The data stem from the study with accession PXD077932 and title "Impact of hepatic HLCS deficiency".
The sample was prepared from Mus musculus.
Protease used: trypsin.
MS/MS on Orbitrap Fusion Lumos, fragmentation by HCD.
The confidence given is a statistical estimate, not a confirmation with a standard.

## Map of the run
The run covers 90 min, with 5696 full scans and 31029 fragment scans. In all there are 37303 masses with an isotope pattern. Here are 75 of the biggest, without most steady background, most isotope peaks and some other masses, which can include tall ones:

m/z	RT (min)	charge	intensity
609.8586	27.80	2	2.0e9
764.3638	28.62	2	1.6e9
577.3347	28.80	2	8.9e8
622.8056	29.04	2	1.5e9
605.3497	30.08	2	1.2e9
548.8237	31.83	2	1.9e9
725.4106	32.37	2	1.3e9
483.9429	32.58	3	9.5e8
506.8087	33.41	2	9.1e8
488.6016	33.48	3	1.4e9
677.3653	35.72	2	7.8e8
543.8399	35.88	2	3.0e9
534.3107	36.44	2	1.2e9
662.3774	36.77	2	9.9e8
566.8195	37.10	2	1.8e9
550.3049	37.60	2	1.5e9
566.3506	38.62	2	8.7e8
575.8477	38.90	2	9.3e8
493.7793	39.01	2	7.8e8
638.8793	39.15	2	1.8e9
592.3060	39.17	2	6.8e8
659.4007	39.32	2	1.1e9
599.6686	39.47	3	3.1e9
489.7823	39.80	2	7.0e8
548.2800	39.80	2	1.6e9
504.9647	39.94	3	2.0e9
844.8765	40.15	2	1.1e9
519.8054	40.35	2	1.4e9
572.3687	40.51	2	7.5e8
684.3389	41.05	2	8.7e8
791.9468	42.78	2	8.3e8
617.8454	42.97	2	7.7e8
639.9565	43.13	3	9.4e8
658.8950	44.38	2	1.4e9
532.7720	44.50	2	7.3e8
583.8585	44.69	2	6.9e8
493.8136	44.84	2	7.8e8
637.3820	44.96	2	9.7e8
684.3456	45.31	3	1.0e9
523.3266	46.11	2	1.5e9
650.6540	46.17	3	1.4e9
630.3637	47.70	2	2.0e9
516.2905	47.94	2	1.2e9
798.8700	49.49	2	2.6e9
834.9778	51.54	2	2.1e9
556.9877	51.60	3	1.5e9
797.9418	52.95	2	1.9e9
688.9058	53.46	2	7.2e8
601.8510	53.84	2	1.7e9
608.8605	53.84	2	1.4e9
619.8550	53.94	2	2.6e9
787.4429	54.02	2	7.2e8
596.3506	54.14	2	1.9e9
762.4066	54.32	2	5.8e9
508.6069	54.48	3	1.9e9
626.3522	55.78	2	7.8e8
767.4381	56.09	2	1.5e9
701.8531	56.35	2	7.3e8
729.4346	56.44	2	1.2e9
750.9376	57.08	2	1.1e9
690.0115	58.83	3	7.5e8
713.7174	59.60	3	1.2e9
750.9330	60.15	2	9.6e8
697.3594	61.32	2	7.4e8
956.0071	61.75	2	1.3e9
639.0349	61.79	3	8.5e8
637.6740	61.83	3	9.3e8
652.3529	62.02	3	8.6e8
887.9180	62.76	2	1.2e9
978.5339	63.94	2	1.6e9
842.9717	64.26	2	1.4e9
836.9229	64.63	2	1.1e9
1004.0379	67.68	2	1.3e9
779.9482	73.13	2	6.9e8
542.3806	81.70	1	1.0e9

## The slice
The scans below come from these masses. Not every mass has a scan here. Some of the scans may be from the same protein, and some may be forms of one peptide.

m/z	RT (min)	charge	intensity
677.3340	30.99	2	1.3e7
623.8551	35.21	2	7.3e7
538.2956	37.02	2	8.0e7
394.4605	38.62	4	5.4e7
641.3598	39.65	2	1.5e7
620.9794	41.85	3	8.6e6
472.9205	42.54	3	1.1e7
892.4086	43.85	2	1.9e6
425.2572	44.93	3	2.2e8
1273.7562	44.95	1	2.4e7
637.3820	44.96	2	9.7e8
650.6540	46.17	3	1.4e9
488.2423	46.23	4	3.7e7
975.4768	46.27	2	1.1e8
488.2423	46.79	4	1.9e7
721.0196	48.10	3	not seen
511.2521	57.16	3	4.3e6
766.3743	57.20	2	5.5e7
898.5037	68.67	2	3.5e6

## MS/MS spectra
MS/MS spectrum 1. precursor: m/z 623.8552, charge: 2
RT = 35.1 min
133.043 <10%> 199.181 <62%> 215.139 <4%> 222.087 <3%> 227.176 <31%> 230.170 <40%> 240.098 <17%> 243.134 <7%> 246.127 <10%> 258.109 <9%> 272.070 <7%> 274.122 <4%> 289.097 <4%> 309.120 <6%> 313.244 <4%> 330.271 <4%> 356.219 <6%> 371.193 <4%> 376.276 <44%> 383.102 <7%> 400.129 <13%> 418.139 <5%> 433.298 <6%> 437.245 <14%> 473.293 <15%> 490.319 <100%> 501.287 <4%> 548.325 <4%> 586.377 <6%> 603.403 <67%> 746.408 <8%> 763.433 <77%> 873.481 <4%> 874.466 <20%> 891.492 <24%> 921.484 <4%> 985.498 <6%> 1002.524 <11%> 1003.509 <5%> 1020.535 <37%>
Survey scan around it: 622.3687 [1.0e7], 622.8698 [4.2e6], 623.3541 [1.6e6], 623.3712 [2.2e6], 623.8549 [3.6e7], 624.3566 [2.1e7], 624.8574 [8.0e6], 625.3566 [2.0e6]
Interpretation: IIEQC(+57.02)LNK(+229.16)
Estimated probability: 0.99
What each peak is:
376.28: y1
490.32: y2
603.40: y3
763.43: y4
891.49: y5
1020.54: y6
227.18: b2
356.22: b3
473.29: y2-NH3
586.38: y3-NH3
746.41: y4-NH3
874.47: y5-NH3
1002.52: y6-H2O
1003.51: y6-NH3
199.18: a2
215.14: int IE-CO
240.10: int EQ-H2O
243.13: int IE
246.13: int C(+57.02)L-CO
258.11: int EQ
274.12: int C(+57.02)L
289.10: int QC(+57.02)
371.19: int IEQ
400.13: int EQC(+57.02)-H2O
418.14: int EQC(+57.02)
133.04: imm(C(cam))
230.17: tag ion

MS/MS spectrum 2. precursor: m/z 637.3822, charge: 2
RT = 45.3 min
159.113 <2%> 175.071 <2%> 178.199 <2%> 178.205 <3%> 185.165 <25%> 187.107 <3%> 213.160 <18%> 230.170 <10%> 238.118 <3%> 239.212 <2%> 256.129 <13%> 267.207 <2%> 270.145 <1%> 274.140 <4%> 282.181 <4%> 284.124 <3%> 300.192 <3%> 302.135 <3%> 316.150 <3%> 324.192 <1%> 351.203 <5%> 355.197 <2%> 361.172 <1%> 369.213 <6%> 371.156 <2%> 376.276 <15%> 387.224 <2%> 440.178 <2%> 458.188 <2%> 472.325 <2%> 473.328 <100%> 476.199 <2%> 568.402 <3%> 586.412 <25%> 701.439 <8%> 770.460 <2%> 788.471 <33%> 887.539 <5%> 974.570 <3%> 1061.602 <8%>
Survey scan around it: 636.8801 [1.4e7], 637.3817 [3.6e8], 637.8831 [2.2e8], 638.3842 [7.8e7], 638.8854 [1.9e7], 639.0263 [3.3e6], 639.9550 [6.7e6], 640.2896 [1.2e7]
Interpretation: LVSSVSDLPK(+229.16)
Estimated probability: 0.99
What each peak is:
376.28: y1
473.33: y2
586.41: y3
701.44: y4
788.47: y5
887.54: y6
974.57: y7
1061.60: y8
213.16: b2
300.19: b3
387.22: b4
568.40: y3-H2O
770.46: y5-H2O
282.18: b3-H2O
369.21: b4-H2O
185.17: a2
159.11: int VS-CO
175.07: int SS
187.11: int VS
256.13: int VSS-H2O
274.14: int VSS
284.12: int VSD-H2O
302.14: int VSD
316.15: int SDL
361.17: int SSVS
230.17: tag ion

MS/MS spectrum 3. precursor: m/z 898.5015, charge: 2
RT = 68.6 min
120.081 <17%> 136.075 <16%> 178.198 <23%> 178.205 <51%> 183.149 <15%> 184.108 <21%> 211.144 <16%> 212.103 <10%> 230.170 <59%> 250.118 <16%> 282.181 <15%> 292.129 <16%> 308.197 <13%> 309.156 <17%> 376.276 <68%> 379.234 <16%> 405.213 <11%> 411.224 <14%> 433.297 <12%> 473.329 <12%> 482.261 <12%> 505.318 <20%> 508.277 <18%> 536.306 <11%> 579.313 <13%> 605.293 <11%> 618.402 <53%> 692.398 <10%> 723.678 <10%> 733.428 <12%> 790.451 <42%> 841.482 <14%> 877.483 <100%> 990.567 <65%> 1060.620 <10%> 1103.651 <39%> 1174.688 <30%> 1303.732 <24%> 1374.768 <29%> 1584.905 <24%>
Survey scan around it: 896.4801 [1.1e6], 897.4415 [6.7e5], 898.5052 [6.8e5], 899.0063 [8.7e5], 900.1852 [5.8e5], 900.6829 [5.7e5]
Interpretation: NPPLAEALLSGDLEK(+229.16)
Estimated probability: 0.99
What each peak is:
376.28: y1
505.32: y2
618.40: y3
733.43: y4
790.45: y5
877.48: y6
990.57: y7
1103.65: y8
1174.69: y9
1303.73: y10
1374.77: y11
1584.91: y13
841.48: y14++
212.10: b2
309.16: b3
292.13: b3-NH3
405.21: b4-NH3
605.29: b6-NH3
184.11: a2
183.15: int PL-CO
211.14: int PL
282.18: int PLA
308.20: int PPL
379.23: int PPLA
411.22: int PLAE
482.26: int PLAEA
508.28: int PPLAE
579.31: int PPLAEA
230.17: tag ion

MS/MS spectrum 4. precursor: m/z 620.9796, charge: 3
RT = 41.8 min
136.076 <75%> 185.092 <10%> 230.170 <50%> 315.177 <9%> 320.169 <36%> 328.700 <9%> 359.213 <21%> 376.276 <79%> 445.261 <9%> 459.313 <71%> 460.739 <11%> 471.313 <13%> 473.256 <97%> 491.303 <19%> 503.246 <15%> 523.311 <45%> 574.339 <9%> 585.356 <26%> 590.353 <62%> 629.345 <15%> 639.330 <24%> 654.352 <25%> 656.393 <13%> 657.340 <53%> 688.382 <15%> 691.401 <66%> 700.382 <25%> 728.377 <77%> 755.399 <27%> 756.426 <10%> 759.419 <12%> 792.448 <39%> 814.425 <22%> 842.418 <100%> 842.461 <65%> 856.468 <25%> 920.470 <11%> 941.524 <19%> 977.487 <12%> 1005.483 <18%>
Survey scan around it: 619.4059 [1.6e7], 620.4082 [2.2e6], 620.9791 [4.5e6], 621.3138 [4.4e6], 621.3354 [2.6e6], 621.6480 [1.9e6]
Interpretation: (+229.16)-ENPSANYTTMM(+15.99)K(+229.16)
Estimated probability: 0.98
What each peak is:
376.28: y1
523.31: y2
654.35: y3
755.40: y4
359.21: b1
473.26: b2
657.34: b4
728.38: b5
842.42: b6
1005.48: b7
459.31: y2-CH4SO
590.35: y3-CH4SO
691.40: y4-CH4SO
792.45: y5-CH4SO
639.33: b4-H2O
445.26: a2
629.35: a4
700.38: a5
814.43: a6
977.49: a7
185.09: int PS
136.08: imm(Y)
230.17: tag ion
Further peaks fit a co-eluting peptide: (+229.16)-LQNAADVPANM(+15.99)DK(+229.16) (3+, m/z 621.00): b2 471.31, y2 491.30, b3 585.36, b4 656.39, b6 842.46, y6 920.47, b7 941.52

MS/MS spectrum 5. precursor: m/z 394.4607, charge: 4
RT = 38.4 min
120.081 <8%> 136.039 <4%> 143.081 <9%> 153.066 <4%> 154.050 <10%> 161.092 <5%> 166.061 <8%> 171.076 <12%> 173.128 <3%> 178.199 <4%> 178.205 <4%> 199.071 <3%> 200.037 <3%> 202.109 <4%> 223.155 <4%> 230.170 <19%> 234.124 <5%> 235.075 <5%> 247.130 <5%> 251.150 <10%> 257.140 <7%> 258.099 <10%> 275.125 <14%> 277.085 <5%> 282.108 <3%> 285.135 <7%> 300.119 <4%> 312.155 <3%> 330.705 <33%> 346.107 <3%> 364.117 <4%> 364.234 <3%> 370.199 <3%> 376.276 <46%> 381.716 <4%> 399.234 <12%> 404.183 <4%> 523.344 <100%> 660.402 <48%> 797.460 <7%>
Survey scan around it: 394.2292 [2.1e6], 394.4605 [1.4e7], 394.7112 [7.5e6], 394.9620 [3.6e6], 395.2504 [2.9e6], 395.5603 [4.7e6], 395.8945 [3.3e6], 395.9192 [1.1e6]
Interpretation: TSM(+15.99)ESLIHHFK(+229.16)
Estimated probability: 0.70
Next best: anything else (0.30)
What each peak is:
376.28: y1
523.34: y2
660.40: y3
330.71: y3++
797.46: y4
399.23: y4++
171.08: b2-H2O
161.09: a2
223.16: int IH-CO
235.08: int SM(+15.99)
247.13: int HH-CO
251.15: int IH
257.14: int HF-CO
275.13: int HH
277.09: int M(+15.99)E
285.14: int HF
346.11: int SM(+15.99)E-H2O
364.12: int SM(+15.99)E
364.23: int LIH
120.08: imm(F)
230.17: tag ion

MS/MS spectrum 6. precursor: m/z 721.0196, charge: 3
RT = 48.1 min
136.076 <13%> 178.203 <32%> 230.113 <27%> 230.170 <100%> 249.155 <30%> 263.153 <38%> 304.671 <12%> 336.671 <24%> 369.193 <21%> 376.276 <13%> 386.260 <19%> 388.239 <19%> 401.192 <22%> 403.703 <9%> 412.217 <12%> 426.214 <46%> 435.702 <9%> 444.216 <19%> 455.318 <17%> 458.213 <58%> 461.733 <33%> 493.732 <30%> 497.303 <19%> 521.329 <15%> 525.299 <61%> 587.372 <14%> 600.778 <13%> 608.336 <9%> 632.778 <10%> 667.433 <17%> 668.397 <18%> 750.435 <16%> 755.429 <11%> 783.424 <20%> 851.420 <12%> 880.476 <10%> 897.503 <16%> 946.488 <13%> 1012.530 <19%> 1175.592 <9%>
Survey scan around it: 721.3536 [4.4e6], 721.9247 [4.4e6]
Interpretation: (+229.16)-GTHM(+15.99)ENAYDFYK(+229.16)PN
Estimated probability: 0.99
What each peak is:
230.11: y2
587.37: y3
750.44: y4
897.50: y5
1012.53: y6
1175.59: y7
388.24: b2
525.30: b3
263.15: b3++
336.67: b4++
401.19: b5++
458.21: b6++
493.73: b7++
632.78: b9++
880.48: y5-NH3
608.34: b4-CH4SO
851.42: b6-CH4SO
497.30: a3
455.32: int K(+229.16)P
521.33: int YK(+229.16)
668.40: int FYK(+229.16)
783.42: int DFYK(+229.16)
136.08: imm(Y)
230.17: tag ion

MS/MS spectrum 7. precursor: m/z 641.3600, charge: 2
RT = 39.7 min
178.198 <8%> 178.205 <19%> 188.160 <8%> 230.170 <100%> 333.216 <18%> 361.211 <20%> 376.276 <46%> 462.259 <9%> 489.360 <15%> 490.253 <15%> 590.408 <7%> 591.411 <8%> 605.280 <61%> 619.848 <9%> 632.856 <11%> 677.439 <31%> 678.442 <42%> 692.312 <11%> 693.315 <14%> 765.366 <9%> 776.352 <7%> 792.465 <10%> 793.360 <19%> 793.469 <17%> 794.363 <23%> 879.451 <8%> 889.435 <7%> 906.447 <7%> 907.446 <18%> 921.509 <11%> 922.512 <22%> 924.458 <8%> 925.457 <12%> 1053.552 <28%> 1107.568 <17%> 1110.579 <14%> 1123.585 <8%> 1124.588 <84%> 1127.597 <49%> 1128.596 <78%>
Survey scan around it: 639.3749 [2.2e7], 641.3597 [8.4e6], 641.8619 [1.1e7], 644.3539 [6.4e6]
Interpretation: (+229.16)-MEDSTLK(+229.16)
Estimated probability: 0.99
What each peak is:
376.28: y1
489.36: y2
590.41: y3
677.44: y4
792.47: y5
921.51: y6
361.21: b1
490.25: b2
605.28: b3
692.31: b4
793.36: b5
906.45: b6
333.22: a1
462.26: a2
765.37: a5
230.17: tag ion

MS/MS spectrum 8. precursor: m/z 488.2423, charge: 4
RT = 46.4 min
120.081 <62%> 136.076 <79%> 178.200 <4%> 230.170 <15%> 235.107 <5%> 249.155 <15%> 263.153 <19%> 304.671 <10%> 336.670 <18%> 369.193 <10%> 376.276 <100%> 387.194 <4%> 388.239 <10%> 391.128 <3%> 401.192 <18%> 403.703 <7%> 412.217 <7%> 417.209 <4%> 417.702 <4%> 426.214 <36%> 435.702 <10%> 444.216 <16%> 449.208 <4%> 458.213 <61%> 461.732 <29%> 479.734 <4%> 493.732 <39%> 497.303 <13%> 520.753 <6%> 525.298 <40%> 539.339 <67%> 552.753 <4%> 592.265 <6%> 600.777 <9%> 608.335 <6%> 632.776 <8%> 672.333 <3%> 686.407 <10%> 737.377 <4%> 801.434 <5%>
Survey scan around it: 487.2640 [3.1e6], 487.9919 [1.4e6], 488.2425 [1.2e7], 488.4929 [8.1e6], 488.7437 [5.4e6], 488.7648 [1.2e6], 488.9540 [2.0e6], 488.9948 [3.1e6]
Compared with scan 6, the neutral mass is about 211.10 Da lighter. Shared peaks include that scan's b2, b3, b3++, b4++, b5++, b6++, b7++ and b9++. Moved by the same mass: scan 6's y3 to 376.28 (y1 here), y4 to 539.34 (y2 here), y5 to 686.41 (y3 here), y6 to 801.43 (y4 here).
Interpretation: (+229.16)-GTHM(+15.99)ENAYDFYK(+229.16)
Estimated probability: 0.99
What each peak is:
376.28: y1
539.34: y2
686.41: y3
801.43: y4
388.24: b2
525.30: b3
263.15: b3++
672.33: b4
336.67: b4++
401.19: b5++
458.21: b6++
493.73: b7++
632.78: b9++
608.34: b4-CH4SO
737.38: b5-CH4SO
449.21: b6-H2O++
497.30: a3
235.11: int AY
391.13: int M(+15.99)EN
120.08: imm(F)
136.08: imm(Y)
230.17: tag ion

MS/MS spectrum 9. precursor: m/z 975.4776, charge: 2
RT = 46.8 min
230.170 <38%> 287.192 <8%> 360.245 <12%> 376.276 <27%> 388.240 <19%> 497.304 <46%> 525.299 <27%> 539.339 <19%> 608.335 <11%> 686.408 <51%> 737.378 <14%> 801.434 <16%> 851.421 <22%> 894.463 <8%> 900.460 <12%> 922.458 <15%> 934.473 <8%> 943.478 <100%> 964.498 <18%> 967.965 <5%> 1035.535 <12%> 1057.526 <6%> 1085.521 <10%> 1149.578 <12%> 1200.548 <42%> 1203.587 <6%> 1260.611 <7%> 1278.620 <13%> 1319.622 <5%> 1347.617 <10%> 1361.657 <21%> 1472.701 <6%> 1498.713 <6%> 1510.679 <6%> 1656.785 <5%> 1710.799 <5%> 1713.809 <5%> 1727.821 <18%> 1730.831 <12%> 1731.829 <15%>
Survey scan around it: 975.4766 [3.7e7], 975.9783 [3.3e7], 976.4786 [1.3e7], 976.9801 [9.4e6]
Same neutral mass as scan 8, in a different charge state and at about the same time. Shared peaks include scan 8's b2, b3, y1, y2, y3 and y4.
Interpretation: (+229.16)-GTHM(+15.99)ENAYDFYK(+229.16)
Estimated probability: 0.99
What each peak is:
376.28: y1
539.34: y2
686.41: y3
801.43: y4
964.50: y5
1035.54: y6
1149.58: y7
1278.62: y8
287.19: b1
388.24: b2
525.30: b3
1260.61: y8-H2O
1361.66: y9-CH4SO
1498.71: y10-CH4SO
608.34: b4-CH4SO
737.38: b5-CH4SO
851.42: b6-CH4SO
922.46: b7-CH4SO
1085.52: b8-CH4SO
1200.55: b9-CH4SO
1347.62: b10-CH4SO
1510.68: b11-CH4SO
360.25: a2
497.30: a3
943.48: parent-CH4SO++
230.17: tag ion

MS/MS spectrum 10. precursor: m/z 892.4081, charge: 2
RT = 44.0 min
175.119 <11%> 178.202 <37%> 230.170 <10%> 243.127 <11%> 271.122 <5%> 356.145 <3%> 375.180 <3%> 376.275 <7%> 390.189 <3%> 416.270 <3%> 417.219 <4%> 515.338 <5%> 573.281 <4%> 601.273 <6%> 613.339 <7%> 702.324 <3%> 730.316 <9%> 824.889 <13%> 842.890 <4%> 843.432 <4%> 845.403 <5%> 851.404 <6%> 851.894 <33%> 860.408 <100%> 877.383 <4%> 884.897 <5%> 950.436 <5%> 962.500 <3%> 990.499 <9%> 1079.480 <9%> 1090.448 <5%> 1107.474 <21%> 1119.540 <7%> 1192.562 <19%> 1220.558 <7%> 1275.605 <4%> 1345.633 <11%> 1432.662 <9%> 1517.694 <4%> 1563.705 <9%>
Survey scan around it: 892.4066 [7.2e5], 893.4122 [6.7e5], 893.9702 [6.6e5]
Interpretation: RMSPEEFTEIM(+15.99)NQR
Estimated probability: 0.99
What each peak is:
175.12: y1
417.22: y3
375.18: b3
601.27: b5
730.32: b6
877.38: b7
1107.47: b9
1220.56: b10
613.34: y5-CH4SO
843.43: y7-CH4SO
990.50: y8-CH4SO
1119.54: y9-CH4SO
1345.63: y11-CH4SO
1432.66: y12-CH4SO
1563.71: y13-CH4SO
271.12: b2-NH3
1090.45: b9-NH3
573.28: a5
702.32: a6
1079.48: a9
1192.56: a10
860.41: parent-CH4SO++

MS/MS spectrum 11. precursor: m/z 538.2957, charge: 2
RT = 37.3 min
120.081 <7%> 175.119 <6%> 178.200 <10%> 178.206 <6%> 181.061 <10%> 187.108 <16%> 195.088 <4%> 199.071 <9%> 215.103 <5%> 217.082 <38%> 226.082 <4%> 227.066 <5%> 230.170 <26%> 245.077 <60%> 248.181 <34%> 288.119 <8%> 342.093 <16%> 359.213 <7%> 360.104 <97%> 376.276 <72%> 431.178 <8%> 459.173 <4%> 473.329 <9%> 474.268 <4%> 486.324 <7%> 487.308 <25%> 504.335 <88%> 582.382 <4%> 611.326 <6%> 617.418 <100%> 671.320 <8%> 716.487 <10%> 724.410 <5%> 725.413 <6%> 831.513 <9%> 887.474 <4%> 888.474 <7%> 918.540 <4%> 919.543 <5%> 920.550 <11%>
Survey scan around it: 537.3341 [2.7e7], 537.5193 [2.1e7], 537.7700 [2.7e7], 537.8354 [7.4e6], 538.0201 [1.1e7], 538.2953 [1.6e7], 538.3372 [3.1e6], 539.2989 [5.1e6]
Interpretation: DEDVLQK(+229.16)
Estimated probability: 0.99
What each peak is:
376.28: y1
504.34: y2
617.42: y3
716.49: y4
831.51: y5
245.08: b2
360.10: b3
459.17: b4
486.32: y2-H2O
487.31: y2-NH3
227.07: b2-H2O
342.09: b3-H2O
217.08: a2
431.18: a4
187.11: int DV-CO
215.10: int DV
230.17: tag ion

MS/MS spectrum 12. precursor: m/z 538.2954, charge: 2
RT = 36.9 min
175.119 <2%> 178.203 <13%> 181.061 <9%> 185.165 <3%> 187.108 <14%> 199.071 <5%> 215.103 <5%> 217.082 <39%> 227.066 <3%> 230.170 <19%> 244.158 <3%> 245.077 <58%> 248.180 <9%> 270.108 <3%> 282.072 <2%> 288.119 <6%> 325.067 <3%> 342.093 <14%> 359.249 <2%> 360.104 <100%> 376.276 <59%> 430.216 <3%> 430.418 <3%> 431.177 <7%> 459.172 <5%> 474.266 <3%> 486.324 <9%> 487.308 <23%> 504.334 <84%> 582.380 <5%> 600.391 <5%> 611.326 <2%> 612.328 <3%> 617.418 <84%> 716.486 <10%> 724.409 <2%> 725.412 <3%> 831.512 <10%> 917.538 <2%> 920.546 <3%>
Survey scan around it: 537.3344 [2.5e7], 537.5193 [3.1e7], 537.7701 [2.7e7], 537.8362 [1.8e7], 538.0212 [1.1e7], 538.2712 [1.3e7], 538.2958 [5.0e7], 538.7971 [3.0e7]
The same precursor as scan 11 and at about the same time. Recurring here: scan 11's b2, b3, b4, y1, y2, y3, y4 and y5.
Interpretation: DEDVLQK(+229.16)
Estimated probability: 0.99
What each peak is:
376.28: y1
504.33: y2
617.42: y3
716.49: y4
831.51: y5
245.08: b2
360.10: b3
459.17: b4
359.25: y1-NH3
486.32: y2-H2O
487.31: y2-NH3
600.39: y3-NH3
227.07: b2-H2O
342.09: b3-H2O
217.08: a2
431.18: a4
187.11: int DV-CO
215.10: int DV
230.17: tag ion

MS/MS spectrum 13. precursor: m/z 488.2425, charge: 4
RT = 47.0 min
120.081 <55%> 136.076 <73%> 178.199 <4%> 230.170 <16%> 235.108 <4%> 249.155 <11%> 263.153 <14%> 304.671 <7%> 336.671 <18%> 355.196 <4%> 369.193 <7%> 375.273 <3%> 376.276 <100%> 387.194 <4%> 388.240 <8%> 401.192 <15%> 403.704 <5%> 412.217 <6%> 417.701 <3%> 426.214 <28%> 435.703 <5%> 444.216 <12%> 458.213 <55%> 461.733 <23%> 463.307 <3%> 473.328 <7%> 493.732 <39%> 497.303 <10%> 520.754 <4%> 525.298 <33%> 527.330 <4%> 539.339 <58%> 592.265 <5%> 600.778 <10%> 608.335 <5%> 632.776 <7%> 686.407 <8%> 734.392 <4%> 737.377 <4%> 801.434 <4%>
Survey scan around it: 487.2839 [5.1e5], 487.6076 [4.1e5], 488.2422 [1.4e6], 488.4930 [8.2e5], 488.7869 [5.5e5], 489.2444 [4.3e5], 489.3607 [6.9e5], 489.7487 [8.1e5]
The same neutral mass as scan 9, at another charge and at about the same time. Recurring here: scan 9's b2, b3, y1, y2, y3 and y4.
Interpretation: (+229.16)-GTHM(+15.99)ENAYDFYK(+229.16)
Estimated probability: 0.99
What each peak is:
376.28: y1
539.34: y2
686.41: y3
801.43: y4
388.24: b2
525.30: b3
263.15: b3++
336.67: b4++
401.19: b5++
458.21: b6++
493.73: b7++
632.78: b9++
608.34: b4-CH4SO
737.38: b5-CH4SO
497.30: a3
235.11: int AY
120.08: imm(F)
136.08: imm(Y)
230.17: tag ion

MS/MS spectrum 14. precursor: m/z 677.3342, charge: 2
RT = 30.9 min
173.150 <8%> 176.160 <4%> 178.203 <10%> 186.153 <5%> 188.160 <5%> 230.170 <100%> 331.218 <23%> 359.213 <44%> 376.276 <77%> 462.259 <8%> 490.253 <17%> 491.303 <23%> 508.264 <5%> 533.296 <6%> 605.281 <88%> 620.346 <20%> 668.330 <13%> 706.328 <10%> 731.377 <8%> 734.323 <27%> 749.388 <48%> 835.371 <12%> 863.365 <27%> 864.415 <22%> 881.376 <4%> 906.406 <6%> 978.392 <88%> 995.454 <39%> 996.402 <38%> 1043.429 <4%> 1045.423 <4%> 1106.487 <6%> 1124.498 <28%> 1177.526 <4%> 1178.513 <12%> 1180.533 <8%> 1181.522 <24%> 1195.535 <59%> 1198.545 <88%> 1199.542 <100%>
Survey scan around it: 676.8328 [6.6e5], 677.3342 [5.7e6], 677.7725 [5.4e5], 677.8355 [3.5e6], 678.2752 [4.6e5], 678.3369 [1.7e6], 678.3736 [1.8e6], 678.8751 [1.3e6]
Interpretation: (+229.16)-EMDEEDK(+229.16)
Estimated probability: 0.99
What each peak is:
376.28: y1
491.30: y2
620.35: y3
749.39: y4
864.42: y5
995.45: y6
359.21: b1
490.25: b2
605.28: b3
734.32: b4
863.37: b5
978.39: b6
731.38: y4-H2O
331.22: a1
462.26: a2
706.33: a4
835.37: a5
668.33: parent-H2O++
230.17: tag ion

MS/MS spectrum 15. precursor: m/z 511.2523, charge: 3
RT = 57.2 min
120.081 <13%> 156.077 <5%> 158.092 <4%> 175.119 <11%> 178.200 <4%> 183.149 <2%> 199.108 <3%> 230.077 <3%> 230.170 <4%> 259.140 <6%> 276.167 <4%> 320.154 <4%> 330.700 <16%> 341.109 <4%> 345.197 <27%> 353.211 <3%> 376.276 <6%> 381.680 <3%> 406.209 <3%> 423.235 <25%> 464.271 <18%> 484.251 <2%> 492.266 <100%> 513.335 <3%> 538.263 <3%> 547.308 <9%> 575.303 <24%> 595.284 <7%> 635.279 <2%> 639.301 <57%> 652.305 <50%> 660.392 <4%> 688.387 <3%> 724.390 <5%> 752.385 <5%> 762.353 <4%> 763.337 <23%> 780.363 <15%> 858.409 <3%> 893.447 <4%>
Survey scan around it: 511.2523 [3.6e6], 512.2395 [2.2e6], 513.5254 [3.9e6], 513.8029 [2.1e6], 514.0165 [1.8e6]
Interpretation: (+229.16)-DFM(+15.99)IQGGDFTR
Estimated probability: 0.99
What each peak is:
175.12: y1
276.17: y2
423.24: y3
538.26: y4
595.28: y5
652.31: y6
780.36: y7
893.45: y8
345.20: b1
492.27: b2
639.30: b3
752.39: b4
158.09: y1-NH3
259.14: y2-NH3
406.21: y3-NH3
635.28: y6-NH3
762.35: y7-H2O
763.34: y7-NH3
381.68: y7-H2O++
575.30: b3-CH4SO
688.39: b4-CH4SO
464.27: a2
724.39: a4
230.08: int GGD
120.08: imm(F)
230.17: tag ion

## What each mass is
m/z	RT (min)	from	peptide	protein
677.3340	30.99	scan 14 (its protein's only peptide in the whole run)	(+229.16)-EMDEEDK(+229.16)	Tma7 (rests on one peptide)
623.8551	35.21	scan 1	IIEQC(+57.02)LNK(+229.16)	Ndufs2
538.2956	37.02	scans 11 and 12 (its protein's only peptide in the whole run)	DEDVLQK(+229.16)	Tecr (rests on one peptide)
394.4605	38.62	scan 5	TSM(+15.99)ESLIHHFK(+229.16) (uncertain)	Ndufs2, if the peptide is right
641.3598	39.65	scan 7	(+229.16)-MEDSTLK(+229.16)	Sult1d1
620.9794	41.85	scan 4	(+229.16)-ENPSANYTTMM(+15.99)K(+229.16)	Sult1d1
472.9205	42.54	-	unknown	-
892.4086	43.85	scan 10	RMSPEEFTEIM(+15.99)NQR	Hmgcs2
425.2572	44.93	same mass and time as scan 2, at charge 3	LVSSVSDLPK(+229.16)	Hmgcs2
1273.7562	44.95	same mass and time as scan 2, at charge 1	LVSSVSDLPK(+229.16)	Hmgcs2
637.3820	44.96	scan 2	LVSSVSDLPK(+229.16)	Hmgcs2
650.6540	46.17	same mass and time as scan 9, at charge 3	(+229.16)-GTHM(+15.99)ENAYDFYK(+229.16)	Hmgcs2
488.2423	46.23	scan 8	(+229.16)-GTHM(+15.99)ENAYDFYK(+229.16)	Hmgcs2
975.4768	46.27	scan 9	(+229.16)-GTHM(+15.99)ENAYDFYK(+229.16)	Hmgcs2
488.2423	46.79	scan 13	(+229.16)-GTHM(+15.99)ENAYDFYK(+229.16)	Hmgcs2
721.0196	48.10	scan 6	(+229.16)-GTHM(+15.99)ENAYDFYK(+229.16)PN	Hmgcs2
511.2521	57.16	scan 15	(+229.16)-DFM(+15.99)IQGGDFTR	Ppib
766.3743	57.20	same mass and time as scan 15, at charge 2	(+229.16)-DFM(+15.99)IQGGDFTR	Ppib
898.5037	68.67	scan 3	NPPLAEALLSGDLEK(+229.16)	Ddi2

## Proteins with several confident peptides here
- Scans 2, 6, 8, 9, 10 and 13: 4 peptides of Hydroxymethylglutaryl-CoA synthase, mitochondrial (Hmgcs2, P54869). These scans cover residues 232-245, 438-447 and 454-467 of its 508 residues.
- Scans 4 and 7: 2 peptides of Sulfotransferase 1 family member D1 (Sult1d1, Q3UZZ6). These scans cover residues 234-245 and 284-290 of its 295 residues.